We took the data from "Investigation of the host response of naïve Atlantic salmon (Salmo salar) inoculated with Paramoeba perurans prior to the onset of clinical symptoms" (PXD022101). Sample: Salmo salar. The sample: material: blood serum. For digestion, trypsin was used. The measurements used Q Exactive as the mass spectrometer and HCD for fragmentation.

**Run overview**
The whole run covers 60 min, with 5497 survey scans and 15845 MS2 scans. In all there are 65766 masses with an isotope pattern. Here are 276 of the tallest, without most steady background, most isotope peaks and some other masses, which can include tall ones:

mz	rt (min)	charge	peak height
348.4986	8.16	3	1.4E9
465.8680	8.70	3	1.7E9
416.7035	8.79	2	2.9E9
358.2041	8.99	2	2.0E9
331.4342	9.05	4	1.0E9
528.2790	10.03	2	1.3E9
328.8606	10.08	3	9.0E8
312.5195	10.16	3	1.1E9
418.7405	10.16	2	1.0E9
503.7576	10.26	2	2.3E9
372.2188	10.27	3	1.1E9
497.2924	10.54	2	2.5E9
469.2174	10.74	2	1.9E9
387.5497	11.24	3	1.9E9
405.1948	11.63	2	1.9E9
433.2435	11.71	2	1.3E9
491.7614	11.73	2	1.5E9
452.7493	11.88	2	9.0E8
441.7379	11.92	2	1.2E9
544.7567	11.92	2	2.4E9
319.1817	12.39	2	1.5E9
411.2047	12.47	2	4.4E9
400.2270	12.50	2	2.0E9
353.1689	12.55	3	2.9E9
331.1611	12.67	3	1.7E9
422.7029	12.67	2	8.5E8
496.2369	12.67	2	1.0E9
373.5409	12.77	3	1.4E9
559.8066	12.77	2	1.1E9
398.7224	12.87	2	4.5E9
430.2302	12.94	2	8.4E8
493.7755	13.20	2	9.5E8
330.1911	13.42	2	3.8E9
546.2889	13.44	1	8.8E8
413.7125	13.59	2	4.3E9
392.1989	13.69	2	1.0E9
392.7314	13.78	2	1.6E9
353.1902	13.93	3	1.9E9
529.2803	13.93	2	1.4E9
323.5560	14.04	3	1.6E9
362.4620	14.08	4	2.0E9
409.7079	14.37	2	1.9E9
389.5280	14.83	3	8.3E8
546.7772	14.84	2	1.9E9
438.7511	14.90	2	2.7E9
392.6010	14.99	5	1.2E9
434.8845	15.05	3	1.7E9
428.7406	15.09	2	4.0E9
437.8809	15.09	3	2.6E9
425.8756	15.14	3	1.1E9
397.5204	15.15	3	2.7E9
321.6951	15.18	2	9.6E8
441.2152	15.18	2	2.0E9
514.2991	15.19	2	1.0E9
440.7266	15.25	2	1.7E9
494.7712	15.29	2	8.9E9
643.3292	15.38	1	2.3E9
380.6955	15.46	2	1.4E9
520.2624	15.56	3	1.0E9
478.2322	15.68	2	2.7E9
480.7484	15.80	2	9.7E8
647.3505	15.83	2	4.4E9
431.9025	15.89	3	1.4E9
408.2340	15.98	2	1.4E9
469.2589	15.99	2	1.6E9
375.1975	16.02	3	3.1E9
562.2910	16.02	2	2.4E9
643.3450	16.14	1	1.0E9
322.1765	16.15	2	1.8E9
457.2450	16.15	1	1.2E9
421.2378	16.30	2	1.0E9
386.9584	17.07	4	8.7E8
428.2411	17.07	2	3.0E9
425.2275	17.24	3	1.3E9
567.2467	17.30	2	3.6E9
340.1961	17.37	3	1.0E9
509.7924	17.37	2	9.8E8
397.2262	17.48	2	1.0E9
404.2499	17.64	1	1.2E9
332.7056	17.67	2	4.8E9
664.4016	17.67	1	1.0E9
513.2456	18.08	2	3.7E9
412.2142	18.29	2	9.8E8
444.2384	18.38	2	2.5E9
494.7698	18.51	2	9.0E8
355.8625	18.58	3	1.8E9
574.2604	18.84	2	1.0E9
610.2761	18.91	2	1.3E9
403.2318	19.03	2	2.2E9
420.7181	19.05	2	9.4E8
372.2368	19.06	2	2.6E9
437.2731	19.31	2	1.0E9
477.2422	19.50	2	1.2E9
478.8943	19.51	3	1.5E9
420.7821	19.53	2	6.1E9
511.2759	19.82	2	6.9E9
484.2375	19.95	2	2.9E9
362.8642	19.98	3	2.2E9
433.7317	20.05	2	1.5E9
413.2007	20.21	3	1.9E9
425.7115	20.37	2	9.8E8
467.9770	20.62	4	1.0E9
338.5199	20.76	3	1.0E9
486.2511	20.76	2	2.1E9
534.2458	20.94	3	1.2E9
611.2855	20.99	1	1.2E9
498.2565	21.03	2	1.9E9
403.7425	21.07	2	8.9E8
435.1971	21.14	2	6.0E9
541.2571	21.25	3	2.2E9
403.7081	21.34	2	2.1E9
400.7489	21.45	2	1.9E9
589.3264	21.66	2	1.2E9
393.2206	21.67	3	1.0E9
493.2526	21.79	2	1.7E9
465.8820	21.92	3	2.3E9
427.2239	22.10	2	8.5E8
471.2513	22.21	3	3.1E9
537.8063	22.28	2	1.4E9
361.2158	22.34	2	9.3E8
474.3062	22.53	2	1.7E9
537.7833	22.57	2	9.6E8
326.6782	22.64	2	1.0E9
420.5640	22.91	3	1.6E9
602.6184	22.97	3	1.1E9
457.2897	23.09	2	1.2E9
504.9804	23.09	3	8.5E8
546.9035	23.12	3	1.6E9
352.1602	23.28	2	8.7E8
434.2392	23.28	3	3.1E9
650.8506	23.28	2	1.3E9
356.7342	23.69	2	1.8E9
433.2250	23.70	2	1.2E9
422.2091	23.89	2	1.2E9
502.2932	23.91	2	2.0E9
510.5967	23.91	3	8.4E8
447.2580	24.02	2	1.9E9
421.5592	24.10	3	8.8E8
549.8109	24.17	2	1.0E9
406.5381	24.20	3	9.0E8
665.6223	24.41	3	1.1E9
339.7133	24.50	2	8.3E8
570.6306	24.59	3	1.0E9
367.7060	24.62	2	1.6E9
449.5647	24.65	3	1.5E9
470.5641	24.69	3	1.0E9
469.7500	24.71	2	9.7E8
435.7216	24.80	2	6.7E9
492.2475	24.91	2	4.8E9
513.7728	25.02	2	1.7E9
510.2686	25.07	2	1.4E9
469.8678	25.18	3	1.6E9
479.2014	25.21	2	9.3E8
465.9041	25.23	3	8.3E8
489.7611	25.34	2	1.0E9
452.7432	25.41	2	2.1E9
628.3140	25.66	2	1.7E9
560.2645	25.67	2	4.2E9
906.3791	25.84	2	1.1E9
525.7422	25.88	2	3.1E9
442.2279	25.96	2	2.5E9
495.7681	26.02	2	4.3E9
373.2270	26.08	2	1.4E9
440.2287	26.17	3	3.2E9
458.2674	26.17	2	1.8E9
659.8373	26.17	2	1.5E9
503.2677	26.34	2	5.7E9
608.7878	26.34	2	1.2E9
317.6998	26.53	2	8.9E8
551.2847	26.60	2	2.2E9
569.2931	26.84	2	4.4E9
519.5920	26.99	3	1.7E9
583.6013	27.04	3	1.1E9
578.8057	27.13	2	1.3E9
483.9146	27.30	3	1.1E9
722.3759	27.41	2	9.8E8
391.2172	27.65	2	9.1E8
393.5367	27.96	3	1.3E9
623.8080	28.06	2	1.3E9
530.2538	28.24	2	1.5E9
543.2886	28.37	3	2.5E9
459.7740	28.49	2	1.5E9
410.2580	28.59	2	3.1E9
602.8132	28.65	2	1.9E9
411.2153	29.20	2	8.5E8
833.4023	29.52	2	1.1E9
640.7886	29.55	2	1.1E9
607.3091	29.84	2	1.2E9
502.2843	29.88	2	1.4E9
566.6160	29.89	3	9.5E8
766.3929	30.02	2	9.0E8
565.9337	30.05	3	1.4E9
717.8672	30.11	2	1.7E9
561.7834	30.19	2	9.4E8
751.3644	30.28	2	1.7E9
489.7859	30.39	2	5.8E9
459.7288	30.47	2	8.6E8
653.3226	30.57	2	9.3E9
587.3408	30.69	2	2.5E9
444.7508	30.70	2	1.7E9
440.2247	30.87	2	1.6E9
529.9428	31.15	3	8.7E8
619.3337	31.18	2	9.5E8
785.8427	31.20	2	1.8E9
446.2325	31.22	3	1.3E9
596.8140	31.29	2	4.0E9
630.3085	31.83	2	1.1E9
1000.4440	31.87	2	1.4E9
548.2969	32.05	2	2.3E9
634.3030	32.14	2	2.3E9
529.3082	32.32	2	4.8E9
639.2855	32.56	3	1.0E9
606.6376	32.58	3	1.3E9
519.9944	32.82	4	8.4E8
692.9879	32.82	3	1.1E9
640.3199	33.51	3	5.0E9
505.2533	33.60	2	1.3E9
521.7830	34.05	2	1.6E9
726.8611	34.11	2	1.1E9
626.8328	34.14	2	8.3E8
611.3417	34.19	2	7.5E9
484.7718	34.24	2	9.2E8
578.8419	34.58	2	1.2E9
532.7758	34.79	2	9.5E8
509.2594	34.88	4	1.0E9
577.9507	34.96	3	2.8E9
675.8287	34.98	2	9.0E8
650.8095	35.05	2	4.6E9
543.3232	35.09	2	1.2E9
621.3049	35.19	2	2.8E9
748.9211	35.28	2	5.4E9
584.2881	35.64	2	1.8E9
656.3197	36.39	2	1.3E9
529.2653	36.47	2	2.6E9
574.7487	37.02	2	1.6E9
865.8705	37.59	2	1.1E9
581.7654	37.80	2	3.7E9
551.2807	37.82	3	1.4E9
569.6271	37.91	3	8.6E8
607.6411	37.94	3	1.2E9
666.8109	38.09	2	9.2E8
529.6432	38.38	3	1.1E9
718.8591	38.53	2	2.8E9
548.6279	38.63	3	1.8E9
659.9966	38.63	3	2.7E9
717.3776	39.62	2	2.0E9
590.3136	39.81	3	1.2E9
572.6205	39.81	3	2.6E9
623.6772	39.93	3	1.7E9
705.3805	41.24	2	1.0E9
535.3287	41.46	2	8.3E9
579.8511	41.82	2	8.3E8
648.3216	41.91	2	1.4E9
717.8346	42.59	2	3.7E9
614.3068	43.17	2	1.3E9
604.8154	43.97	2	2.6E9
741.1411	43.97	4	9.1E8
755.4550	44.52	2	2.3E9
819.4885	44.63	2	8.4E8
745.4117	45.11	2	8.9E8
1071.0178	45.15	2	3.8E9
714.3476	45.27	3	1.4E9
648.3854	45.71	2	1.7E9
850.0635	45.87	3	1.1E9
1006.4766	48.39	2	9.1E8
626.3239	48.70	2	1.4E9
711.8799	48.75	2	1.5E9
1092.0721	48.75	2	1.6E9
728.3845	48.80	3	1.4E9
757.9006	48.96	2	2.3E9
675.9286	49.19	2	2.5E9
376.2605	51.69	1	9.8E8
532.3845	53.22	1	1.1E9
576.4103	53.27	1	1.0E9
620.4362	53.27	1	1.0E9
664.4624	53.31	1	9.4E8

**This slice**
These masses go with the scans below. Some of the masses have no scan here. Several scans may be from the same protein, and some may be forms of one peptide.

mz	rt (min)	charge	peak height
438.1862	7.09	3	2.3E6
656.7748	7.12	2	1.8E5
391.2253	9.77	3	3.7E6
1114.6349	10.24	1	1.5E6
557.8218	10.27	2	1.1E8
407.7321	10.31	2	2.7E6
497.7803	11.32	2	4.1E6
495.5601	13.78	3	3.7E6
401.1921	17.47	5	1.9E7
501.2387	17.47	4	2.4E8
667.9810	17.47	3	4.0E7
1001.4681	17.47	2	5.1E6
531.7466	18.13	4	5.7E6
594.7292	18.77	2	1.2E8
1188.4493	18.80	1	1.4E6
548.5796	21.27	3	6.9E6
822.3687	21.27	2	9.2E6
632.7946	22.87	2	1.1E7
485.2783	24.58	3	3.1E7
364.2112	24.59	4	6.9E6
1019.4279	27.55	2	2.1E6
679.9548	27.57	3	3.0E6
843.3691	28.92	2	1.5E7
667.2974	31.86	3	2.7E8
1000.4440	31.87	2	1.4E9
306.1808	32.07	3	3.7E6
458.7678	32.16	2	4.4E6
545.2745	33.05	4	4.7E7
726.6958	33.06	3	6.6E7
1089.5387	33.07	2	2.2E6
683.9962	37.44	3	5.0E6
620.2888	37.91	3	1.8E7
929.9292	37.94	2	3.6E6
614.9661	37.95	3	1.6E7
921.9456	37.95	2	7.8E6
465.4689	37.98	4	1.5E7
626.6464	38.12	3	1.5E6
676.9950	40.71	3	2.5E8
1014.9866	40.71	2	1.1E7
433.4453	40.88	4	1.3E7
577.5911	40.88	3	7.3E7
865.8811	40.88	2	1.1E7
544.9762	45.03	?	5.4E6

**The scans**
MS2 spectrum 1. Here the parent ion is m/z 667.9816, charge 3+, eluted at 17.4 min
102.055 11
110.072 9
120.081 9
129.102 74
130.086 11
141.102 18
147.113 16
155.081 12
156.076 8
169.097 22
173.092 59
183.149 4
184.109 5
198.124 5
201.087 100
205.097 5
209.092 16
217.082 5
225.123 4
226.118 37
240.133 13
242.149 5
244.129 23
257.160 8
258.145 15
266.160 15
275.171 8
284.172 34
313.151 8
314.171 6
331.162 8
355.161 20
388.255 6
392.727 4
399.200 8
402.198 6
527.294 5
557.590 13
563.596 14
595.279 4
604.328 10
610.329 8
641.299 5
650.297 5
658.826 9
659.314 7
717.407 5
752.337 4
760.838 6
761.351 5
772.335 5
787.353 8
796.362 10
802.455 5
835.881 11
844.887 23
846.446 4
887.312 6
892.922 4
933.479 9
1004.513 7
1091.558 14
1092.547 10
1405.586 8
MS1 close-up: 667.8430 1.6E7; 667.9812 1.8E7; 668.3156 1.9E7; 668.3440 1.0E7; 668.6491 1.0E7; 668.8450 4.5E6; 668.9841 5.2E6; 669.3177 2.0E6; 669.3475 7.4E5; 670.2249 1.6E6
Putative peptide: AELPAADQC(+57.02)EDFKKDHK
Probability: 99%
Annotation: {"E immonium": 102.055, "H immonium": 110.072, "F immonium": 120.081, "y(1)-18": 129.102, "y(1)-17": 130.086, "y(1)": 147.113, "a(2)": 173.092, "b(2)": 201.087, "int. PAA": 240.133, "y(2)-18": 266.160, "y(2)": 284.172, "b(3)": 314.171, "int. PAAD": 355.161, "y(6)-18^2": 392.727, "y(3)": 399.200, "y(4)": 527.294, "y(14)^3": 563.596, "y(12)^2": 760.838, "y(13)-18^2": 787.353, "y(13)^2": 796.362, "y(6)": 802.455, "y(14)-18^2": 835.881, "y(14)^2": 844.887, "y(15)-17^2": 892.922}
Probably mixed in: DKSASEISEIQK, 2+, precursor 667.84. Ions: b(2) 244.129, y(2) 275.171, b(3) 331.162, y(3) 388.255, b(4) 402.198, y(5) 604.328, y(10) 1091.558

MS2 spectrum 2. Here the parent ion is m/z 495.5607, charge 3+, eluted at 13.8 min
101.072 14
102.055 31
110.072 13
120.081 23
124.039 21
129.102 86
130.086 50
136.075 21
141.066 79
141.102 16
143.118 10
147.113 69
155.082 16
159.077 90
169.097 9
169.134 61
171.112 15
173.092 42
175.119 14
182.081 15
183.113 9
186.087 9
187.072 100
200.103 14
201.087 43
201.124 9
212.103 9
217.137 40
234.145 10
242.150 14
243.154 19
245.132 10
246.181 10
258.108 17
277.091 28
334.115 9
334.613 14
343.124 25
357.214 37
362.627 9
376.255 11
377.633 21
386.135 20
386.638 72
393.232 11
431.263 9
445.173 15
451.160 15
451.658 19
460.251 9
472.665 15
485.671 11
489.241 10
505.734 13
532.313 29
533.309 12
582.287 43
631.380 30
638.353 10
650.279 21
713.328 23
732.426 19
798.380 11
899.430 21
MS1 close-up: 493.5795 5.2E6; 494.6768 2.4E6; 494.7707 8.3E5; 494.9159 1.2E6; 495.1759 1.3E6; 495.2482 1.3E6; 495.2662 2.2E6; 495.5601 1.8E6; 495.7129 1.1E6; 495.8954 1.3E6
Putative peptide: GEAEAQTC(+57.02)FDTKK
Probability: 99%
Annotation: {"Q immonium": 101.072, "E immonium": 102.055, "F immonium": 120.081, "y(1)-18": 129.102, "y(1)-17": 130.086, "y(1)": 147.113, "a(2)": 159.077, "b(2)": 187.072, "b(3)": 258.108, "y(3)": 376.255, "y(8)-17^2": 505.734, "y(5)": 638.353, "y(6)": 798.380, "y(7)": 899.430}

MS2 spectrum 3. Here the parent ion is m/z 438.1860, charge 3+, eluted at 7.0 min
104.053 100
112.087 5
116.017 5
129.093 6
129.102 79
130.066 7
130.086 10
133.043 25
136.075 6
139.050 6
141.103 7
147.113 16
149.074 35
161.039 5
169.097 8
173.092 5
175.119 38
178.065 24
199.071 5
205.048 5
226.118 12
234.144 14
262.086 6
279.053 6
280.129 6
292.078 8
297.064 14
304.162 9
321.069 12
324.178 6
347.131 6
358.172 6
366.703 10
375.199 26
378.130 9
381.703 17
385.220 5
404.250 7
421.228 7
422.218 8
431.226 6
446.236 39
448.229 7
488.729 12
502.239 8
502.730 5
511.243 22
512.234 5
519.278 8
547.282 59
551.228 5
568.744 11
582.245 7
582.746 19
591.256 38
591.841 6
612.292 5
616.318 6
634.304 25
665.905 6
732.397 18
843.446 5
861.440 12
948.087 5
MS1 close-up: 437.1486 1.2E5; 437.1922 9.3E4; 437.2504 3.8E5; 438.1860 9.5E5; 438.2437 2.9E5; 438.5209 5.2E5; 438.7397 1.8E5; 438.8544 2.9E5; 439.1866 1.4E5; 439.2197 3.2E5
Putative peptide: MC(+57.02)C(+57.02)EK(+57.02)TAAER
Probability: 90%
Annotation: {"M immonium": 104.053, "R-17 immonium": 112.087, "C(cam) immonium": 133.043, "int. TA": 173.092, "y(1)": 175.119, "b(2)": 292.078, "y(2)": 304.162, "int. C(+57.02)C(+57.02)": 321.069, "y(3)-17": 358.172, "y(6)^2": 366.703, "y(3)": 375.199, "y(7)-18^2": 422.218, "y(7)^2": 431.226, "y(4)": 446.236, "y(8)-18^2": 502.239, "y(8)-17^2": 502.730, "y(8)^2": 511.243, "y(5)": 547.282, "y(9)-18^2": 582.245, "y(9)-17^2": 582.746, "y(9)^2": 591.256, "y(6)": 732.397, "y(7)": 861.440}

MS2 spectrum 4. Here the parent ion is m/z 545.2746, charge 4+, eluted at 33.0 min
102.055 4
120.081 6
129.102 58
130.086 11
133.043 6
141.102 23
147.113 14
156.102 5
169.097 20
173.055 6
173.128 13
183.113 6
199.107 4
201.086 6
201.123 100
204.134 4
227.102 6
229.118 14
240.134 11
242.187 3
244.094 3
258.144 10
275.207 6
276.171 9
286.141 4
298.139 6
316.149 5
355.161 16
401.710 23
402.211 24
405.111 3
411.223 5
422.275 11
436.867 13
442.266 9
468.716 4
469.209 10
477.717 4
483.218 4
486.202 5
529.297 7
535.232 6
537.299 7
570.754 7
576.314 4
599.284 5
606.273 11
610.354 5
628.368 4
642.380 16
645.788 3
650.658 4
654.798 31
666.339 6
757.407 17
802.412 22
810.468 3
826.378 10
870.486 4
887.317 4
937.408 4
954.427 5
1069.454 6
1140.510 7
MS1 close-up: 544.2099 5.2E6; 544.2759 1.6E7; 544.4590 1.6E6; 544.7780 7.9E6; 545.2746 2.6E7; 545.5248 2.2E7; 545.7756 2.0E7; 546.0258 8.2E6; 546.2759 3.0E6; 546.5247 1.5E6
Putative peptide: DLSLKAELPAADQC(+57.02)EDFKK
Probability: 99%
Annotation: {"E immonium": 102.055, "F immonium": 120.081, "y(1)-18": 129.102, "y(1)-17": 130.086, "C(cam) immonium": 133.043, "int. PA-28": 141.102, "y(1)": 147.113, "int. PA": 169.097, "int. AE": 201.086, "a(2)": 201.123, "b(2)": 229.118, "int. PAA": 240.134, "int. LK": 242.187, "int. DQ": 244.094, "y(2)": 275.207, "int. FK": 276.171, "b(3)-18": 298.139, "b(3)": 316.149, "int. PAAD": 355.161, "b(4)-18": 411.223, "y(3)": 422.275, "y(11)^3": 436.867, "int. LKAE": 442.266, "y(7)-18^2": 468.716, "y(7)-17^2": 469.209, "y(7)^2": 477.717, "int. PAADQ": 483.218, "y(8)^2": 535.232, "y(4)": 537.299, "y(9)^2": 570.754, "y(10)^2": 606.273, "b(6)-18": 610.354, "b(6)": 628.368, "y(11)-18^2": 645.788, "y(17)^3": 650.658, "y(11)^2": 654.798, "y(5)": 666.339, "b(7)": 757.407, "y(6)": 826.378, "b(8)": 870.486, "y(7)-17": 937.408, "y(7)": 954.427, "y(8)": 1069.454, "y(9)": 1140.510}

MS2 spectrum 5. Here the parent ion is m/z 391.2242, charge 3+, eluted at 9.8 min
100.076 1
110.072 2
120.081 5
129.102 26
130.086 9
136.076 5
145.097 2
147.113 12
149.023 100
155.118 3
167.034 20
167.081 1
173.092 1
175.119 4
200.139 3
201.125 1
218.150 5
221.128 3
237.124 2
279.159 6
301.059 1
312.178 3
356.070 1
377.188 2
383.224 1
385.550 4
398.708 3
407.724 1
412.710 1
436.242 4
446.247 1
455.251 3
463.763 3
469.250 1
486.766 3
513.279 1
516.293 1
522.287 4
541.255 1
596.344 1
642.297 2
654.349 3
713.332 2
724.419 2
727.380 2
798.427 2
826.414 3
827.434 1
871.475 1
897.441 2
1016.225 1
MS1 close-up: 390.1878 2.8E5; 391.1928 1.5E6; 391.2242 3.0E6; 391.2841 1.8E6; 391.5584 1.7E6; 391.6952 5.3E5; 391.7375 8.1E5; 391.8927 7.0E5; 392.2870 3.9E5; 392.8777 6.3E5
Putative peptide: KATFQH(+57.02)AIAK
Probability: 70%
Annotation: {"H immonium": 110.072, "F immonium": 120.081, "y(1)-18": 129.102, "y(1)-17": 130.086, "y(1)": 147.113, "b(2)": 200.139, "y(2)-17": 201.125, "y(2)": 218.150, "b(6)-17^2": 377.188, "p-17^3": 385.550, "b(7)-17^2": 412.710, "y(7)^2": 436.242, "b(8)-17^2": 469.250, "y(8)^2": 486.766, "b(9)^2": 513.279, "y(9)^2": 522.287, "int. FQH(+57.02)A": 541.255, "y(5)": 596.344, "y(6)": 724.419, "y(7)": 871.475}

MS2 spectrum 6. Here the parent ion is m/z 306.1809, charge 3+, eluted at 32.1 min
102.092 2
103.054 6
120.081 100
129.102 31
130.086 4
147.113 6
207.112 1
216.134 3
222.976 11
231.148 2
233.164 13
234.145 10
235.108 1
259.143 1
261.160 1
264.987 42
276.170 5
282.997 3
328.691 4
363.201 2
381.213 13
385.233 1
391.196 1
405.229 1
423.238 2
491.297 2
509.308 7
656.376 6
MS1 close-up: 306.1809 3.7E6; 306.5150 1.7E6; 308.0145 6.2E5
Putative peptide: FIFKFSK
Probability: 99%
Annotation: {"F immonium": 120.081, "y(1)-18": 129.102, "y(1)-17": 130.086, "y(1)": 147.113, "int. FS-28": 207.112, "y(2)-18": 216.134, "a(2)": 233.164, "y(2)": 234.145, "int. FS": 235.108, "b(2)": 261.160, "int. FK": 276.170, "y(5)^2": 328.691, "y(3)-18": 363.201, "y(3)": 381.213, "y(6)^2": 385.233, "int. FKF": 423.238, "y(4)-18": 491.297, "y(4)": 509.308, "y(5)": 656.376}

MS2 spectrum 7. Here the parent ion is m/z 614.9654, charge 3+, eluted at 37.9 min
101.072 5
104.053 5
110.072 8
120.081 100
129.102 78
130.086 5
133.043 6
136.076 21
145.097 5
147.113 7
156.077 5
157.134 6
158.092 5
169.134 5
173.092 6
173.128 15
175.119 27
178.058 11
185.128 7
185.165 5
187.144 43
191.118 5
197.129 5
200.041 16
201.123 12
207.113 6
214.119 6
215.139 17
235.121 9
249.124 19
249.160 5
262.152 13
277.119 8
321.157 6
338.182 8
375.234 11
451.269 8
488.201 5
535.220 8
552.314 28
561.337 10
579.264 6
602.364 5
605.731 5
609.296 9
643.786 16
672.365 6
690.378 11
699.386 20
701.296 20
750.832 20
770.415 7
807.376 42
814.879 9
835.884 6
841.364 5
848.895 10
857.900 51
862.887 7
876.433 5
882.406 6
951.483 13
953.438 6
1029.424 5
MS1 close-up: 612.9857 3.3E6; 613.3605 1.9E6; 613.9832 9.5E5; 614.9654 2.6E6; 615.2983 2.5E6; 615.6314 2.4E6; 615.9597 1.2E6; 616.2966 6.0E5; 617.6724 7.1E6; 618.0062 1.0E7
Putative peptide: KTLVDEVC(+57.02)ADESVLSR + a sodium ion in place of a proton (+21.982 Da) (site open)
Probability: 90%
Annotation: {"C(cam) immonium": 133.043, "y(1)-17": 158.092, "y(1)": 175.119, "y(2)": 262.152, "y(3)": 375.234, "y(5)": 561.337, "y(10)^2": 579.264, "p-17^3": 609.296, "y(11)^2": 643.786, "y(6)-18": 672.365, "y(6)": 690.378, "y(12)^2": 701.296, "y(13)^2": 750.832, "y(14)^2": 807.376, "y(15)-18^2": 848.895, "y(15)^2": 857.900}

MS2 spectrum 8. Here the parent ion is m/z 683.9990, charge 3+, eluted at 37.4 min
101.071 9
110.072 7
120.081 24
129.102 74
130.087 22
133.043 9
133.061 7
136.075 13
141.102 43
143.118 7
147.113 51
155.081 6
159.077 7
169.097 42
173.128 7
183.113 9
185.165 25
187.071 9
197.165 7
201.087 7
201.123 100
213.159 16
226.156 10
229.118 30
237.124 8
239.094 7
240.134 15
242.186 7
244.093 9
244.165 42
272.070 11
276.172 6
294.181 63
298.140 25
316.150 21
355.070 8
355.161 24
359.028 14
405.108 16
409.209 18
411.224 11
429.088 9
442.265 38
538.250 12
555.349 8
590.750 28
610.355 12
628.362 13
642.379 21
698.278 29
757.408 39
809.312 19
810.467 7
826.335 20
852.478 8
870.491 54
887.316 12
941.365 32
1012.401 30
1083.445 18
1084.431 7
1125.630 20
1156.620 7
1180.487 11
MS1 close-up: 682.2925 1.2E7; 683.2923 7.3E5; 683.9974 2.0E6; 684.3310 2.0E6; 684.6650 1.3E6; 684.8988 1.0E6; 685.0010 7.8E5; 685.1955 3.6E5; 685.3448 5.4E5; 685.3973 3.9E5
Compared with scan 4, this peptide measures about 128.09 Da lighter. The peaks in common include scan 4's b(2), b(3), b(6), b(7), b(8) and y(1). Shifted by that mass: scan 4's y(3) to 294.181 (y(2) here), y(4) to 409.209 (y(3) here), y(5) to 538.250 (y(4) here), y(6) to 698.278 (y(5) here), y(7) to 826.335 (y(6) here).
Putative peptide: DLSLKAELPAADQC(+57.02)EDFK
Probability: 99%
Annotation: {"Q immonium": 101.071, "F immonium": 120.081, "y(1)-18": 129.102, "y(1)-17": 130.087, "C(cam) immonium": 133.043, "int. PA-28": 141.102, "y(1)": 147.113, "int. AD-28": 159.077, "int. PA": 169.097, "int. AD": 187.071, "int. AE": 201.087, "a(2)": 201.123, "b(2)": 229.118, "int. PAA": 240.134, "int. LK": 242.186, "int. DQ": 244.093, "y(2)-18": 276.172, "y(2)": 294.181, "b(3)-18": 298.140, "b(3)": 316.150, "int. PAAD": 355.161, "int. C(+57.02)ED": 405.108, "y(3)": 409.209, "b(4)-18": 411.224, "int. LKAE": 442.265, "y(4)": 538.250, "y(10)^2": 590.750, "b(6)-18": 610.355, "b(6)": 628.362, "y(5)": 698.278, "b(7)": 757.408, "y(6)-17": 809.312, "y(6)": 826.335, "b(8)-18": 852.478, "b(8)": 870.491, "y(7)": 941.365, "y(8)": 1012.401, "y(9)": 1083.445, "y(10)": 1180.487}

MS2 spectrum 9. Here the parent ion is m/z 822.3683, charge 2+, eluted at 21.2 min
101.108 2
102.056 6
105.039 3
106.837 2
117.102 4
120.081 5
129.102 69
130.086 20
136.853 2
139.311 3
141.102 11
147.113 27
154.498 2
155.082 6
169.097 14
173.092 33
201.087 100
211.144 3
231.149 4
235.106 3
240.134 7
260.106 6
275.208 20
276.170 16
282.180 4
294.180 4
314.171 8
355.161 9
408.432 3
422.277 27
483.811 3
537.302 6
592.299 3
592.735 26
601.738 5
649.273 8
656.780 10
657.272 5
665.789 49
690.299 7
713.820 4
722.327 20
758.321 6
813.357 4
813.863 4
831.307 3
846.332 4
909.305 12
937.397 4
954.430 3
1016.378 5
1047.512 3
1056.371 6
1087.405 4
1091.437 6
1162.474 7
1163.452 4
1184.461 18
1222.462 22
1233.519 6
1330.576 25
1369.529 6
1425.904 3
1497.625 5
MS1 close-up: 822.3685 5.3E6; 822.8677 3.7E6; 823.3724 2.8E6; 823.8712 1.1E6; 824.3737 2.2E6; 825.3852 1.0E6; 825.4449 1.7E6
Relative to scan 1, the neutral mass is about 358.20 Da lighter. Recurring here: that scan's b(2), b(3) and y(1). Moved by the same mass, divided by the ion's charge: scan 1's y(14)^2 to 665.789 (y(11)^2 here).
Putative peptide: AELPAADQC(+57.02)EDFKK + a sodium ion in place of a proton (+21.982 Da) (site open)
Probability: 90%
Annotation: {"K immonium": 101.108, "E immonium": 102.056, "F immonium": 120.081, "y(1)-18": 129.102, "y(1)-17": 130.086, "int. PA-28": 141.102, "y(1)": 147.113, "int. PA": 169.097, "a(2)": 173.092, "b(2)": 201.087, "int. LP": 211.144, "int. PAA": 240.134, "y(2)": 275.208, "int. FK": 276.170, "int. LPA": 282.180, "b(3)": 314.171, "y(3)": 422.277, "y(4)": 537.302, "y(11)-18^2": 656.780, "y(11)-17^2": 657.272, "y(11)^2": 665.789, "b(7)": 690.299, "y(12)-17^2": 713.820, "y(12)^2": 722.327, "p-18^2": 813.357, "p-17^2": 813.863, "y(7)-17": 937.397, "y(7)": 954.430, "y(8)": 1091.437, "y(9)": 1162.474, "b(11)": 1222.462, "y(10)": 1233.519, "y(11)": 1330.576, "b(12)": 1369.529, "b(13)": 1497.625}

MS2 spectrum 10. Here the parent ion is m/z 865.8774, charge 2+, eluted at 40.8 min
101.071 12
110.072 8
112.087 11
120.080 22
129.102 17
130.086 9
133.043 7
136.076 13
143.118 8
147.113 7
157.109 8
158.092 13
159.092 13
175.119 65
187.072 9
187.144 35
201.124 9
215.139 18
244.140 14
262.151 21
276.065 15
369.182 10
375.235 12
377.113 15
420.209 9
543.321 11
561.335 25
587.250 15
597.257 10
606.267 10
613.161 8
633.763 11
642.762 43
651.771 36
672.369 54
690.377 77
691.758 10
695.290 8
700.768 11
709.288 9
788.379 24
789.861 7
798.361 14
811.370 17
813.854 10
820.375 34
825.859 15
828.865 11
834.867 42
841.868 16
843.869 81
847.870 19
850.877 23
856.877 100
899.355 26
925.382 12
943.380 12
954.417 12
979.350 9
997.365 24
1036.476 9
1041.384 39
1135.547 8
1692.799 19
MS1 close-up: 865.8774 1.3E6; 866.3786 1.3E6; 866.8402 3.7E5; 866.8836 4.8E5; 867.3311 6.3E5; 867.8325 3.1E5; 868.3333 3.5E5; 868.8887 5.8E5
Against scan 7, the neutral mass is about 112.13 Da lighter. The peaks in common include scan 7's y(1), y(2), y(3), y(5) and y(6).
Putative peptide: TLVDEVC(+57.02)ADESVLSR, carrying a calcium ion in place of two protons (+37.947 Da) at an undetermined site
Probability: 90%
Annotation: {"R-17 immonium": 112.087, "C(cam) immonium": 133.043, "y(1)-18": 157.109, "y(1)-17": 158.092, "y(1)": 175.119, "int. AD": 187.072, "a(2)": 187.144, "int. LS": 201.124, "b(2)": 215.139, "y(2)-18": 244.140, "y(2)": 262.151, "y(3)": 375.235, "y(5)-18": 543.321, "y(5)": 561.335, "y(6)-18": 672.369, "y(6)": 690.377, "b(6)": 695.290, "y(12)-17^2": 700.768, "y(12)^2": 709.288, "y(7)-17": 788.379, "p-18^2": 856.877, "y(9)": 1036.476, "b(9)": 1041.384, "y(10)": 1135.547}

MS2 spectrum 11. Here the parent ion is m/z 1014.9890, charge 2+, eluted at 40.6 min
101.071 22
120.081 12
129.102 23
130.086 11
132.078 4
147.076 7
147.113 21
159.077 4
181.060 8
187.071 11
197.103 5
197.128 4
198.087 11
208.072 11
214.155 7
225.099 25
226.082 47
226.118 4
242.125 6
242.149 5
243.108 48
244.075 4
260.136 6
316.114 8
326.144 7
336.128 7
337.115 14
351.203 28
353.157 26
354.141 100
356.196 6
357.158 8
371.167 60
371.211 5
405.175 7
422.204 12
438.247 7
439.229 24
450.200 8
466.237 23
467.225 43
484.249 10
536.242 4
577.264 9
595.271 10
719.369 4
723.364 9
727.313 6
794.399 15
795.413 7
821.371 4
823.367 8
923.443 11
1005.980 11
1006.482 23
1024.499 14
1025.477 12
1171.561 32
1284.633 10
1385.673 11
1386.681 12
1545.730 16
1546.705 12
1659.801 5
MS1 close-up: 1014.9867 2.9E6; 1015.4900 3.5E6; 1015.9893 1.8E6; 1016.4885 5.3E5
Putative peptide: QNQIC(+57.02)TIFTEAKEDGFK
Probability: 99%
Annotation: {"a(1)": 101.071, "F immonium": 120.081, "y(1)-18": 129.102, "y(1)-17": 130.086, "y(1)": 147.113, "int. QI-28": 214.155, "b(2)-18": 225.099, "b(2)-17": 226.082, "int. QI": 242.149, "b(2)": 243.108, "y(3)": 351.203, "b(3)-18": 353.157, "b(3)-17": 354.141, "b(3)": 371.167, "y(4)": 466.237, "b(4)-17": 467.225, "b(4)": 484.249, "y(5)-18": 577.264, "y(5)": 595.271, "y(6)": 723.364, "b(6)-18": 727.313, "y(7)": 794.399, "y(8)": 923.443, "p-18^2": 1005.980, "p-17^2": 1006.482, "y(9)": 1024.499, "y(10)": 1171.561, "y(11)": 1284.633, "y(12)": 1385.673, "y(12) M+1": 1386.681, "y(13)": 1545.730, "b(13)-17": 1546.705}

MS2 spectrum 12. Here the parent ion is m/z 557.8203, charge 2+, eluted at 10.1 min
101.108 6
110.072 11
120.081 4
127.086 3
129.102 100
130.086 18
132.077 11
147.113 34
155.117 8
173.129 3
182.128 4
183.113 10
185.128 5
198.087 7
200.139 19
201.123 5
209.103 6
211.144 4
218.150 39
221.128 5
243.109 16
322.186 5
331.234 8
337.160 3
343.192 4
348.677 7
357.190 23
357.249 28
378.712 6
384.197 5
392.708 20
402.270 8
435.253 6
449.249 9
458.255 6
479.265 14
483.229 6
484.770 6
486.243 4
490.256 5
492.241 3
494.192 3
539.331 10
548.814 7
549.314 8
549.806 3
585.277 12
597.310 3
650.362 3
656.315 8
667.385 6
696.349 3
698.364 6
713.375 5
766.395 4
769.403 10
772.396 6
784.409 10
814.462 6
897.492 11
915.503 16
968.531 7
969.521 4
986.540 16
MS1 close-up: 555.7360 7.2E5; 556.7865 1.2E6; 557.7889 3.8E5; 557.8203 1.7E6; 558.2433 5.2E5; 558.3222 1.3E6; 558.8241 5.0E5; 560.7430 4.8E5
Putative peptide: KATFQHAIAK
Probability: 99%
Annotation: {"a(1)": 101.108, "H immonium": 110.072, "F immonium": 120.081, "y(1)-18": 129.102, "y(1)-17": 130.086, "y(1)": 147.113, "b(2)-18": 182.128, "b(2)-17": 183.113, "int. AI": 185.128, "b(2)": 200.139, "y(2)-17": 201.123, "int. HA": 209.103, "y(2)": 218.150, "int. HAI": 322.186, "y(3)": 331.234, "int. QHA": 337.160, "b(6)-17^2": 348.677, "b(6)^2": 357.190, "b(7)-17^2": 384.197, "b(7)^2": 392.708, "y(4)": 402.270, "b(8)^2": 449.249, "y(8)^2": 458.255, "b(9)^2": 484.770, "y(5)": 539.331, "p-18^2": 548.814, "p-17^2": 549.314, "y(6)-17": 650.362, "y(6)": 667.385, "b(6)-17": 696.349, "b(6)": 713.375, "b(7)-18": 766.395, "b(7)": 784.409, "y(7)": 814.462, "b(8)": 897.492, "y(8)": 915.503, "b(9)": 968.531, "y(9)-17": 969.521, "y(9)": 986.540}

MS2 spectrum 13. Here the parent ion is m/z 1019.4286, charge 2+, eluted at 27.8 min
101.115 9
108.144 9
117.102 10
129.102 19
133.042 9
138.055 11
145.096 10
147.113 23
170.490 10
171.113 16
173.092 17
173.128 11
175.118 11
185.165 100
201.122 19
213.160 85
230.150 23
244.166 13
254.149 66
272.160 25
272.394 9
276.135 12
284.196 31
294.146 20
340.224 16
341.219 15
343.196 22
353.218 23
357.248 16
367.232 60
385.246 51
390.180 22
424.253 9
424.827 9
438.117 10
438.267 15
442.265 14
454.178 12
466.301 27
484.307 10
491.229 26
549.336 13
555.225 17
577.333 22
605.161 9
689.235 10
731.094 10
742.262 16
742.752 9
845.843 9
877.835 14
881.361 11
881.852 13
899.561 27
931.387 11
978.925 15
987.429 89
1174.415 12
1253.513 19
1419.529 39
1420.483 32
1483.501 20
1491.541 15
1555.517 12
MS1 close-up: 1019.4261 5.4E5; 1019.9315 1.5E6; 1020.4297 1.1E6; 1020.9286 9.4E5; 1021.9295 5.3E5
Putative peptide: IVATVAPC(+57.02)C(+57.02)SGDMVTC(+57.02)M(+15.99)K and a sodium ion in place of a proton (+21.982 Da), position not fixed by the fragments
Probability: 90%
Annotation: {"y(1)-18": 129.102, "C(cam) immonium": 133.042, "y(1)": 147.113, "a(2)": 185.165, "b(2)": 213.160, "y(2)-64": 230.150, "int. VAT-18": 254.149, "int. VAT": 272.160, "y(2)-18": 276.135, "b(3)": 284.196, "y(2)": 294.146, "int. ATVA": 343.196, "a(4)": 357.248, "b(4)-18": 367.232, "b(4)": 385.246, "y(3)-64": 390.180, "y(3)": 454.178, "b(5)-18": 466.301, "b(5)": 484.307, "y(4)-64": 491.229, "y(4)": 555.225, "y(12)^2": 742.262, "y(15)^2": 877.835, "p-64^2": 987.429, "b(12)": 1253.513, "y(12)": 1483.501}

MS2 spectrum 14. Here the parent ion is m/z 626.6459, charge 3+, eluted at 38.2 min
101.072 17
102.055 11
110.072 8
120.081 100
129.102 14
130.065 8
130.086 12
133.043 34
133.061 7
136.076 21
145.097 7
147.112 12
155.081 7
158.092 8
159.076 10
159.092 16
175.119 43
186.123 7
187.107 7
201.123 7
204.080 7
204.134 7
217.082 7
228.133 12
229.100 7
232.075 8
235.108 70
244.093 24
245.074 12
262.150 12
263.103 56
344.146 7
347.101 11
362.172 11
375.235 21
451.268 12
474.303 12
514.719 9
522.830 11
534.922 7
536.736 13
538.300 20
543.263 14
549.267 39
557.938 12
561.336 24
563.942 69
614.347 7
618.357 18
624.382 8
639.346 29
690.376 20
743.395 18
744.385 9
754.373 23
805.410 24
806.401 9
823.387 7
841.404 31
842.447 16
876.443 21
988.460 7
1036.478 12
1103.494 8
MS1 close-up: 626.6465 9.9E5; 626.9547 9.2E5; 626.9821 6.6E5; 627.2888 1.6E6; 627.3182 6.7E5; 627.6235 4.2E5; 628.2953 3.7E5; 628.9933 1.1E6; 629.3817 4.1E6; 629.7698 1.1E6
Relative to scan 7, this peptide measures about 35.04 Da heavier. Shared peaks include that scan's y(1), y(2), y(3), y(5) and y(6).
Putative peptide: K(+57.02)TLVDEVC(+57.02)ADESVLSR
Probability: 70%
Could also be: (+57.02)-KTLVDEVC(+57.02)ADESVLSR [15%]
Annotation (first sequence): {"E immonium": 102.055, "C(cam) immonium": 133.043, "y(1)-17": 158.092, "y(1)": 175.119, "y(2)": 262.150, "int. VDE": 344.146, "int. C(+57.02)AD": 347.101, "y(3)": 375.235, "y(4)": 474.303, "y(5)": 561.336, "b(5)": 614.347, "y(6)": 690.376, "b(6)": 743.395, "y(7)": 805.410, "y(8)": 876.443, "y(9)": 1036.478}

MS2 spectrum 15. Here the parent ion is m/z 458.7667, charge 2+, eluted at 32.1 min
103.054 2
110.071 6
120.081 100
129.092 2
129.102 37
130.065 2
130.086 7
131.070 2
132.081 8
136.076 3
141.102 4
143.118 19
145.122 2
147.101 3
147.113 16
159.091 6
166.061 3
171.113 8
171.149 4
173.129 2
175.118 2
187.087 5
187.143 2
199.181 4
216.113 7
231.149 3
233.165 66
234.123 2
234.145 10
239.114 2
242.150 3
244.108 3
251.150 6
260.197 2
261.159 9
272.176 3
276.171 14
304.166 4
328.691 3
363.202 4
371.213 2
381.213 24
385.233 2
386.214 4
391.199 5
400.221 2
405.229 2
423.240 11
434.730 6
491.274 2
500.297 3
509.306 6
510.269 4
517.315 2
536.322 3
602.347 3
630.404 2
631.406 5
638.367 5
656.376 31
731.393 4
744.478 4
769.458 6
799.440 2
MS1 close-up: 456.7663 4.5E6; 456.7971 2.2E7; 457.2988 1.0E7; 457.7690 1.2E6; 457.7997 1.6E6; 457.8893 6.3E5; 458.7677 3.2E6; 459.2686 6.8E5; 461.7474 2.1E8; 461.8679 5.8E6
The same neutral mass as scan 6, in a different charge state and at about the same time. Recurring here: scan 6's b(2), y(1), y(2), y(3), y(4), y(5), y(5)^2 and y(6)^2.
Putative peptide: FIFKFSK
Probability: 99%
Annotation: {"F immonium": 120.081, "y(1)-18": 129.102, "y(1)-17": 130.086, "y(1)": 147.113, "a(2)": 233.165, "y(2)": 234.145, "b(2)": 261.159, "int. FK": 276.171, "y(5)^2": 328.691, "y(3)-18": 363.202, "y(3)": 381.213, "y(6)^2": 385.233, "int. FKF": 423.240, "y(4)": 509.306, "int. FKFS": 510.269, "b(4)": 536.322, "y(5)-18": 638.367, "y(5)": 656.376, "y(6)": 769.458}

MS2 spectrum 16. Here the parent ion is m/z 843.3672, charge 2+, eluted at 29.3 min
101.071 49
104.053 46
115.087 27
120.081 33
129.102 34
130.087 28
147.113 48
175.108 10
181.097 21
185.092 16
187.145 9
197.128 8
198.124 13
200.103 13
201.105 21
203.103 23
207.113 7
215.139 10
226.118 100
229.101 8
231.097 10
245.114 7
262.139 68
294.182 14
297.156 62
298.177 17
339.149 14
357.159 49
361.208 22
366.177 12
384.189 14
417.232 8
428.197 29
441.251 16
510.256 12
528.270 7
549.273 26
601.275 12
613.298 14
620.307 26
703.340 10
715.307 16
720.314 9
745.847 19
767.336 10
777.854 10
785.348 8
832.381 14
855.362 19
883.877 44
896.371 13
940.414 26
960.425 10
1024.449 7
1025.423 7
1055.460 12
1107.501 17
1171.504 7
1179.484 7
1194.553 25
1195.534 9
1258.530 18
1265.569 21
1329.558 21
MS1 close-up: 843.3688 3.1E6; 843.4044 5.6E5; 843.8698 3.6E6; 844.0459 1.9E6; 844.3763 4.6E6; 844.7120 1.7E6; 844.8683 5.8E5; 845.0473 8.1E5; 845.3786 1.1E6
Putative peptide: MPQASFQEM(+15.99)AGMVDK
Probability: 99%
Annotation: {"Q immonium": 101.071, "M immonium": 104.053, "F immonium": 120.081, "y(1)-18": 129.102, "y(1)-17": 130.087, "y(1)": 147.113, "a(2)": 201.105, "b(2)": 229.101, "y(2)-17": 245.114, "y(2)": 262.139, "int. PQA": 297.156, "b(3)-18": 339.149, "b(3)": 357.159, "y(3)": 361.208, "int. PQAS": 384.189, "b(4)": 428.197, "y(5)": 549.273, "y(6)": 620.307, "y(7)-64": 703.340, "y(13)-18^2": 720.314, "y(14)-64^2": 745.847, "y(7)": 767.336, "y(14)^2": 777.854, "y(8)-64": 832.381, "y(8)": 896.371, "y(9)": 1024.449, "y(10)": 1171.504, "y(11)": 1258.530, "y(12)": 1329.558}

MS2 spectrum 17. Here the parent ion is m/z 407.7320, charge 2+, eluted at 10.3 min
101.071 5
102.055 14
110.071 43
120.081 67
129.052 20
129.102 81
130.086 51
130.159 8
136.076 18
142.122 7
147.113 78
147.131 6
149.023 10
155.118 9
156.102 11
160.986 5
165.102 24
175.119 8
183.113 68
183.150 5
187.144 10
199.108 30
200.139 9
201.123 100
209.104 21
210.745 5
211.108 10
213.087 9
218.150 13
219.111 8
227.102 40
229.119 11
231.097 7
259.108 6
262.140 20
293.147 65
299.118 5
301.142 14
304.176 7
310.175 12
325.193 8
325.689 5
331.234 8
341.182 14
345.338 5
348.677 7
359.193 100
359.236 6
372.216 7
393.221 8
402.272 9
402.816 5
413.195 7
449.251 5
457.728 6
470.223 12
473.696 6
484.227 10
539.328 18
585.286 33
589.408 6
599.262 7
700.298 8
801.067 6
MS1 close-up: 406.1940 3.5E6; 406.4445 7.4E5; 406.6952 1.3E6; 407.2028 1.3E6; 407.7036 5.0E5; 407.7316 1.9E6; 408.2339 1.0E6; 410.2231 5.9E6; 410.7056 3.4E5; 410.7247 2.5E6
Against scan 12, the neutral mass is about 300.18 Da lighter. Recurring here: that scan's y(1), y(2), y(3), y(4) and y(5). Moved by the same mass: that scan's b(6) to 413.195 (b(3) here), b(7) to 484.227 (b(4) here).
Putative peptide: FQHAIAK
Probability: 98%
Annotation: {"Q immonium": 101.071, "H immonium": 110.071, "F immonium": 120.081, "y(1)-18": 129.102, "y(1)-17": 130.086, "y(1)": 147.113, "y(2)-18": 200.139, "y(2)-17": 201.123, "y(2)": 218.150, "b(2)-17": 259.108, "y(6)-17^2": 325.689, "y(3)": 331.234, "y(4)": 402.272, "b(3)": 413.195, "b(4)": 484.227, "y(5)": 539.328}

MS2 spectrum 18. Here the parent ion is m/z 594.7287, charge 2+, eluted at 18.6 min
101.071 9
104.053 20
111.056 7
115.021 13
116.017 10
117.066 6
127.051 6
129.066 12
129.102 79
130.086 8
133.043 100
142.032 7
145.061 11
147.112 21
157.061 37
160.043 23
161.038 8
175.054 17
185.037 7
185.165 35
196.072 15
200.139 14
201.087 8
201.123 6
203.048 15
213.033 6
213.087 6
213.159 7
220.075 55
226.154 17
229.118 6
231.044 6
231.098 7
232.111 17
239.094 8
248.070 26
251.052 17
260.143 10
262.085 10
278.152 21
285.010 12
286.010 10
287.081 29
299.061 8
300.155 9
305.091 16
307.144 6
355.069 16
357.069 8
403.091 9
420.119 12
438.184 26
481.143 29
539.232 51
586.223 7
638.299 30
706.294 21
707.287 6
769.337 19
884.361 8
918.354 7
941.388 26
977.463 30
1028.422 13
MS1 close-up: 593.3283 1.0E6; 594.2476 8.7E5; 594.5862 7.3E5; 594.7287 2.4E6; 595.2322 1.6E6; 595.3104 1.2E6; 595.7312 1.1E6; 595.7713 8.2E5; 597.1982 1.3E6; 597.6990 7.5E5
Putative peptide: C(+57.02)SGDMVTC(+57.02)MK
Probability: 99%
Annotation: {"M immonium": 104.053, "int. SG-28": 117.066, "int. SG-18": 127.051, "y(1)-18": 129.102, "y(1)-17": 130.086, "a(1)": 133.043, "int. SG": 145.061, "y(1)": 147.112, "int. VT": 201.123, "a(2)": 220.075, "b(2)": 248.070, "y(2)-18": 260.143, "int. TC(+57.02)": 262.085, "y(2)": 278.152, "b(3)-18": 287.081, "b(3)": 305.091, "b(4)": 420.119, "y(3)": 438.184, "y(4)": 539.232, "y(5)": 638.299, "y(6)": 769.337, "y(7)": 884.361, "y(8)": 941.388, "y(9)": 1028.422}

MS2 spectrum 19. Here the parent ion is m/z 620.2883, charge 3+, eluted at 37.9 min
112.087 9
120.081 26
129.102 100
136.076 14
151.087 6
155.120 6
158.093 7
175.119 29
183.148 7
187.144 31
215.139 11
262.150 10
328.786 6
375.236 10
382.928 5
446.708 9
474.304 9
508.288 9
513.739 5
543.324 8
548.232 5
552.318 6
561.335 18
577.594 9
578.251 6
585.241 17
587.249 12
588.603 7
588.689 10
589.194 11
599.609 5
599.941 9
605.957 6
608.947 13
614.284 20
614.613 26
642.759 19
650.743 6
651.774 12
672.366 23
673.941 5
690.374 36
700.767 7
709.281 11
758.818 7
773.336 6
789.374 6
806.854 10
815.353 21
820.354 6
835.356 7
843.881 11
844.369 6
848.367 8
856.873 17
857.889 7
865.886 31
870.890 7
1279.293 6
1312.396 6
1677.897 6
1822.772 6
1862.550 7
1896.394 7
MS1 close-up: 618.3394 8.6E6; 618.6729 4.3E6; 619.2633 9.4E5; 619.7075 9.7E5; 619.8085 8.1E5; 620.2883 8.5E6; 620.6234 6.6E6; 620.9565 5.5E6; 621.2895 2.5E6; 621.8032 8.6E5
Against scan 10, the neutral mass is about 128.10 Da heavier. Shared peaks include that scan's y(1), y(2), y(3), y(5), y(6) and y(12)^2.
Putative peptide: KTLVDEVC(+57.02)ADESVLSR with a calcium ion in place of two protons (+37.947 Da) (unlocalised)
Probability: 90%
Annotation: {"R-17 immonium": 112.087, "y(1)-17": 158.093, "y(1)": 175.119, "int. TL-28": 187.144, "int. TL": 215.139, "y(2)": 262.150, "y(3)": 375.236, "y(4)": 474.304, "y(5)-18": 543.324, "y(5)": 561.335, "y(15)^3": 577.594, "y(10)-18^2": 578.251, "b(10)^2": 585.241, "y(10)^2": 587.249, "p-18^3": 614.284, "p-17^3": 614.613, "y(11)-18^2": 642.759, "y(11)^2": 651.774, "y(6)-18": 672.366, "y(6)": 690.374, "y(12)-17^2": 700.767, "y(12)^2": 709.281, "y(13)^2": 758.818, "y(14)-17^2": 806.854, "y(14)^2": 815.353, "y(15)-18^2": 856.873, "y(15)^2": 865.886}

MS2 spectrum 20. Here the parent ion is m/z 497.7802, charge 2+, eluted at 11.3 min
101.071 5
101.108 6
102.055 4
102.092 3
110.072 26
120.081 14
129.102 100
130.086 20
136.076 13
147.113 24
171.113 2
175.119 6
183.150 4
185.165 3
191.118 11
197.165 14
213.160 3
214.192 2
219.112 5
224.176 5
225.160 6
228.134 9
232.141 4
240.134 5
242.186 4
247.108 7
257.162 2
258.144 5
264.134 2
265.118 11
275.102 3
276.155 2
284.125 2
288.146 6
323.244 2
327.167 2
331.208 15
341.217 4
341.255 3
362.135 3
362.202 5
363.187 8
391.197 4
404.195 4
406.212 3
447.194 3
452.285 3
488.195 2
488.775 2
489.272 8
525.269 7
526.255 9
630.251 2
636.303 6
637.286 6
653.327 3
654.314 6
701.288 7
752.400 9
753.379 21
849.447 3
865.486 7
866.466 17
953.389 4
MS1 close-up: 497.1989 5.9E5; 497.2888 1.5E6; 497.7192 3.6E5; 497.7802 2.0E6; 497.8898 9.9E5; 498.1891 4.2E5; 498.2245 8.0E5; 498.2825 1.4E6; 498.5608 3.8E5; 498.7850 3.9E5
Putative peptide: KLVQYSQ(+0.98)K
Probability: 95%
Annotation: {"Q immonium": 101.071, "a(1)": 101.108, "y(1)-18": 129.102, "y(1)-17": 130.086, "Y immonium": 136.076, "y(1)": 147.113, "a(2)": 214.192, "b(2)-18": 224.176, "b(2)-17": 225.160, "b(2)": 242.186, "y(2)-18": 258.144, "y(2)": 276.155, "b(3)-18": 323.244, "int. LVQ": 341.217, "b(3)": 341.255, "y(3)": 363.187, "int. VQY": 391.197, "b(4)-17": 452.285, "p-18^2": 488.775, "p-17^2": 489.272, "y(4)": 526.255, "y(5)-18": 636.303, "y(5)-17": 637.286, "y(5)": 654.314, "y(6)": 753.379, "y(7)-17": 849.447, "y(7)": 866.466}

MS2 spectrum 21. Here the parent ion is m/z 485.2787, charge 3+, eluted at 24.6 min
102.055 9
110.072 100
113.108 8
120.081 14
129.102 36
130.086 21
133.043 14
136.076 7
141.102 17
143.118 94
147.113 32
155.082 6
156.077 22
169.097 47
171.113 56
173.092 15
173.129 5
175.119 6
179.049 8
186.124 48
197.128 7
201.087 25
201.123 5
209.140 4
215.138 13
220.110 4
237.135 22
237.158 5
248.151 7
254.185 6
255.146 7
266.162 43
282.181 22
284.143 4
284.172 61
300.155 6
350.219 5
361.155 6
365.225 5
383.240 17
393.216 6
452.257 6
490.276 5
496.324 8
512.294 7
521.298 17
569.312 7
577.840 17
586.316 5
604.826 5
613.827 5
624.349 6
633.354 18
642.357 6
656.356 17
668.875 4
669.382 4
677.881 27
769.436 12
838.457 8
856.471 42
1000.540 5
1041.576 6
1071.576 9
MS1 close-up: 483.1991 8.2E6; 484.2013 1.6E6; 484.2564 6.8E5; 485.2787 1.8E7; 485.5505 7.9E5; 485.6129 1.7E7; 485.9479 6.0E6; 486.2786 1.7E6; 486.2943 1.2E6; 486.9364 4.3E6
Putative peptide: VAELK(+57.02)SLC(+57.02)IVHK
Probability: 90%
Annotation: {"E immonium": 102.055, "H immonium": 110.072, "y(1)-18": 129.102, "y(1)-17": 130.086, "C(cam) immonium": 133.043, "a(2)": 143.118, "y(1)": 147.113, "b(2)": 171.113, "int. AE-28": 173.092, "int. SL-28": 173.129, "int. AE": 201.087, "int. SL": 201.123, "int. VH-28": 209.140, "int. VH": 237.135, "y(2)-18": 266.162, "y(2)": 284.172, "b(3)": 300.155, "int. IVH": 350.219, "int. SLC(+57.02)": 361.155, "y(3)": 383.240, "y(11)^3": 452.257, "y(4)": 496.324, "y(8)-18^2": 512.294, "y(8)^2": 521.298, "y(9)^2": 577.840, "y(10)-18^2": 633.354, "y(10)^2": 642.357, "y(5)": 656.356, "y(11)-18^2": 668.875, "y(11)-18^2 M+1": 669.382, "y(11)^2": 677.881, "y(6)": 769.436, "y(7)-18": 838.457, "y(7)": 856.471, "b(9)": 1071.576}

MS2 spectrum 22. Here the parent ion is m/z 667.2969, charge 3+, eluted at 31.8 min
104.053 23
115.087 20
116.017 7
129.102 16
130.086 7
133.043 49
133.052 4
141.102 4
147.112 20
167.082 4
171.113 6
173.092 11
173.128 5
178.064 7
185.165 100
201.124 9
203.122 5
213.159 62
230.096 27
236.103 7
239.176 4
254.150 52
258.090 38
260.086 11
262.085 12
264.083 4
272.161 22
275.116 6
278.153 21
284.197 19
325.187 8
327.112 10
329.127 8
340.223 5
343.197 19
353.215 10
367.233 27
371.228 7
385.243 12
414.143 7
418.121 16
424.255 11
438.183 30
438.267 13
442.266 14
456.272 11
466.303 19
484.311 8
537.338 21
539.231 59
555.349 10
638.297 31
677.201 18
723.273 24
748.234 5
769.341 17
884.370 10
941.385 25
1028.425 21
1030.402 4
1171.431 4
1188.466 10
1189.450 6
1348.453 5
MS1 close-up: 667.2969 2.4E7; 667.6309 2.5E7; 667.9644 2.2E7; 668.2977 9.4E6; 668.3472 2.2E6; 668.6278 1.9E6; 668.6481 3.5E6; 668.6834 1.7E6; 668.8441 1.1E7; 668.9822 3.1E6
Compared with scan 18, this peptide measures about 811.43 Da heavier. The peaks in common include that scan's y(2), y(3), y(4), y(5), y(6), y(7), y(8) and y(9).
Putative peptide: IVATVAPC(+57.02)C(+57.02)SGDMVTC(+57.02)MK
Probability: 99%
Annotation: {"M immonium": 104.053, "y(1)-18": 129.102, "y(1)-17": 130.086, "C(cam) immonium": 133.043, "y(1)": 147.112, "int. VA": 171.113, "int. AT": 173.092, "int. TV-28": 173.128, "a(2)": 185.165, "int. TV": 201.124, "b(2)": 213.159, "int. PC(+57.02)-28": 230.096, "int. VAT-18": 254.150, "int. PC(+57.02)": 258.090, "int. SGD": 260.086, "int. TC(+57.02)": 262.085, "int. VAT": 272.161, "y(2)": 278.153, "b(3)": 284.197, "int. APC(+57.02)": 329.127, "int. ATVA": 343.197, "b(4)-18": 367.233, "int. VATV": 371.228, "b(4)": 385.243, "int. PC(+57.02)C(+57.02)": 418.121, "y(3)": 438.183, "b(5)-18": 466.303, "b(5)": 484.311, "b(6)-18": 537.338, "y(4)": 539.231, "b(6)": 555.349, "y(5)": 638.297, "int. PC(+57.02)C(+57.02)SGD": 677.201, "y(12)^2": 723.273, "y(6)": 769.341, "y(7)": 884.370, "y(8)": 941.385, "y(9)": 1028.425, "y(10)-17": 1171.431, "y(10)": 1188.466}

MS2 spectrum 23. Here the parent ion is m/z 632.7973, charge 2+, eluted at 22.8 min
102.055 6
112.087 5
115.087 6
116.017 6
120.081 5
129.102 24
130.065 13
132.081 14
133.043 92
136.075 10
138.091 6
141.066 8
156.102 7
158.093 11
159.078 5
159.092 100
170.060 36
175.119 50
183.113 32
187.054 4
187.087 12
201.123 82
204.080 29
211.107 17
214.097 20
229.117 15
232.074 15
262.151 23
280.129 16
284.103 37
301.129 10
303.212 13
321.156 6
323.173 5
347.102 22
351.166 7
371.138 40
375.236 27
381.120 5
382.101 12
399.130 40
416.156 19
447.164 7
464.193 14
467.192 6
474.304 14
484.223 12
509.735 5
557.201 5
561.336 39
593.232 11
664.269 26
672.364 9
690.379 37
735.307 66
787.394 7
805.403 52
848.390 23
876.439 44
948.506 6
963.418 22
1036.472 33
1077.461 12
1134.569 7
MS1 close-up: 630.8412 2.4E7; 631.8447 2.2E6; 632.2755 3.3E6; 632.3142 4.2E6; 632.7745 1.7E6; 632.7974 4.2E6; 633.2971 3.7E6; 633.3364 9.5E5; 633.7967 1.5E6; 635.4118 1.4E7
Compared with scan 10, the neutral mass is about 466.16 Da lighter. Shared peaks include scan 10's y(1), y(2), y(3), y(5), y(6) and y(9).
Putative peptide: EVC(+57.02)ADESVLSR
Probability: 99%
Annotation: {"a(1)": 102.055, "R-17 immonium": 112.087, "C(cam) immonium": 133.043, "y(1)-17": 158.093, "y(1)": 175.119, "a(2)": 201.123, "b(2)-18": 211.107, "b(2)": 229.117, "y(2)": 262.151, "int. C(+57.02)AD": 347.102, "b(3)-18": 371.138, "y(3)": 375.236, "y(4)": 474.304, "y(9)-18^2": 509.735, "b(5)-18": 557.201, "y(5)": 561.336, "y(6)-18": 672.364, "y(6)": 690.379, "y(7)-18": 787.394, "y(7)": 805.403, "y(8)": 876.439, "y(9)": 1036.472}

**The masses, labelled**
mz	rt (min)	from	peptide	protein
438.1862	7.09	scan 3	MC(+57.02)C(+57.02)EK(+57.02)TAAER	alb2 (or a close relative)
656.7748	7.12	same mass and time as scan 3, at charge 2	MC(+57.02)C(+57.02)EK(+57.02)TAAER	alb2 (or a close relative)
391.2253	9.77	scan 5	KATFQH(+57.02)AIAK (uncertain)	alb2, if the peptide is right
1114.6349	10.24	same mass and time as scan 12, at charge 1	KATFQHAIAK	alb2
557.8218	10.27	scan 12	KATFQHAIAK	alb2
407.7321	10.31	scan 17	FQHAIAK	alb2
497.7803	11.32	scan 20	KLVQYSQ(+0.98)K	alb2 (or a close relative)
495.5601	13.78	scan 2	GEAEAQTC(+57.02)FDTKK	alb2 (or a close relative)
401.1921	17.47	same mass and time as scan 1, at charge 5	AELPAADQC(+57.02)EDFKKDHK	alb2 (or a close relative)
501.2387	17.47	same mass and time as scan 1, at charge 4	AELPAADQC(+57.02)EDFKKDHK	alb2 (or a close relative)
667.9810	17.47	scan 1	AELPAADQC(+57.02)EDFKKDHK	alb2 (or a close relative)
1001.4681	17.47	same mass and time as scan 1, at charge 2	AELPAADQC(+57.02)EDFKKDHK	alb2 (or a close relative)
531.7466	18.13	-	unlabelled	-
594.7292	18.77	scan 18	C(+57.02)SGDMVTC(+57.02)MK	alb2 (or a close relative)
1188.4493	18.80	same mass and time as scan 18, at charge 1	C(+57.02)SGDMVTC(+57.02)MK	alb2 (or a close relative)
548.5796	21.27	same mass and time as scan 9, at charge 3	AELPAADQC(+57.02)EDFKK with a sodium ion in place of a proton (+21.982 Da); the site is not settled	alb2 (or a close relative)
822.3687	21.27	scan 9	AELPAADQC(+57.02)EDFKK + a sodium ion in place of a proton (+21.982 Da) (site open)	alb2 (or a close relative)
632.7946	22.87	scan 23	EVC(+57.02)ADESVLSR	alb2 (or a close relative)
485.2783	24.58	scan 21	VAELK(+57.02)SLC(+57.02)IVHK	alb2
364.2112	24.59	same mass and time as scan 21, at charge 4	VAELK(+57.02)SLC(+57.02)IVHK	alb2
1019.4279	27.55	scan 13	IVATVAPC(+57.02)C(+57.02)SGDMVTC(+57.02)M(+15.99)K plus a sodium ion in place of a proton (+21.982 Da), site not determined	alb2 (or a close relative)
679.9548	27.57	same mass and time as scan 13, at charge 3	IVATVAPC(+57.02)C(+57.02)SGDMVTC(+57.02)M(+15.99)K with a sodium ion in place of a proton (+21.982 Da) (unlocalised)	alb2 (or a close relative)
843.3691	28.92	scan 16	MPQASFQEM(+15.99)AGMVDK	alb2
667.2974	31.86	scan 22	IVATVAPC(+57.02)C(+57.02)SGDMVTC(+57.02)MK	alb2 (or a close relative)
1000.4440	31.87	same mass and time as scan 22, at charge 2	IVATVAPC(+57.02)C(+57.02)SGDMVTC(+57.02)MK	alb2 (or a close relative)
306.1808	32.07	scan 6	FIFKFSK	alb2 (or a close relative)
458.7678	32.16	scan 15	FIFKFSK	alb2 (or a close relative)
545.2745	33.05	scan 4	DLSLKAELPAADQC(+57.02)EDFKK	alb2 (or a close relative)
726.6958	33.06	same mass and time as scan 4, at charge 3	DLSLKAELPAADQC(+57.02)EDFKK	alb2 (or a close relative)
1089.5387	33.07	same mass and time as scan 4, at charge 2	DLSLKAELPAADQC(+57.02)EDFKK	alb2 (or a close relative)
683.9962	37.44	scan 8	DLSLKAELPAADQC(+57.02)EDFK	alb2 (or a close relative)
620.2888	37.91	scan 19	KTLVDEVC(+57.02)ADESVLSR, carrying a calcium ion in place of two protons (+37.947 Da) at an undetermined site	alb2 (or a close relative)
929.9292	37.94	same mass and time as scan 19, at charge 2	KTLVDEVC(+57.02)ADESVLSR with a calcium ion in place of two protons (+37.947 Da); the site is not settled	alb2 (or a close relative)
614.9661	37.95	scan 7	KTLVDEVC(+57.02)ADESVLSR plus a sodium ion in place of a proton (+21.982 Da), site not determined	alb2 (or a close relative)
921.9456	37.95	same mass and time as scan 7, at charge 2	KTLVDEVC(+57.02)ADESVLSR with a sodium ion in place of a proton (+21.982 Da); the site is not settled	alb2 (or a close relative)
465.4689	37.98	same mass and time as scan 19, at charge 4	KTLVDEVC(+57.02)ADESVLSR with a calcium ion in place of two protons (+37.947 Da) (unlocalised)	alb2 (or a close relative)
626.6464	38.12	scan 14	K(+57.02)TLVDEVC(+57.02)ADESVLSR (site uncertain)	alb2 (or a close relative)
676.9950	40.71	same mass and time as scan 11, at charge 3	QNQIC(+57.02)TIFTEAKEDGFK	alb2 (or a close relative)
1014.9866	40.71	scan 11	QNQIC(+57.02)TIFTEAKEDGFK	alb2 (or a close relative)
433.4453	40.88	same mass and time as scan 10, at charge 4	TLVDEVC(+57.02)ADESVLSR with a calcium ion in place of two protons (+37.947 Da) (unlocalised)	alb2 (or a close relative)
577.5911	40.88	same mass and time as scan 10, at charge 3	TLVDEVC(+57.02)ADESVLSR + a calcium ion in place of two protons (+37.947 Da) (site open)	alb2 (or a close relative)
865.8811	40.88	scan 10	TLVDEVC(+57.02)ADESVLSR, carrying a calcium ion in place of two protons (+37.947 Da) at an undetermined site	alb2 (or a close relative)
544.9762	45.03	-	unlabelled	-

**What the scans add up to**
- Scans 1, 2, 3, 4, 6, 7, 8, 9, 10, 11, 12, 13, 14, 15, 16, 17, 18, 19, 20, 21, 22 and 23: 18 peptides of Albumin 2 (alb2, Q03156). These scans cover residues 22-38, 106-115, 129-150, 156-162, 188-209, 211-222, 233-273 and 276-291 of its 608 residues. 14 of the peptides could also come from a close relative. Scan 5 may belong here too.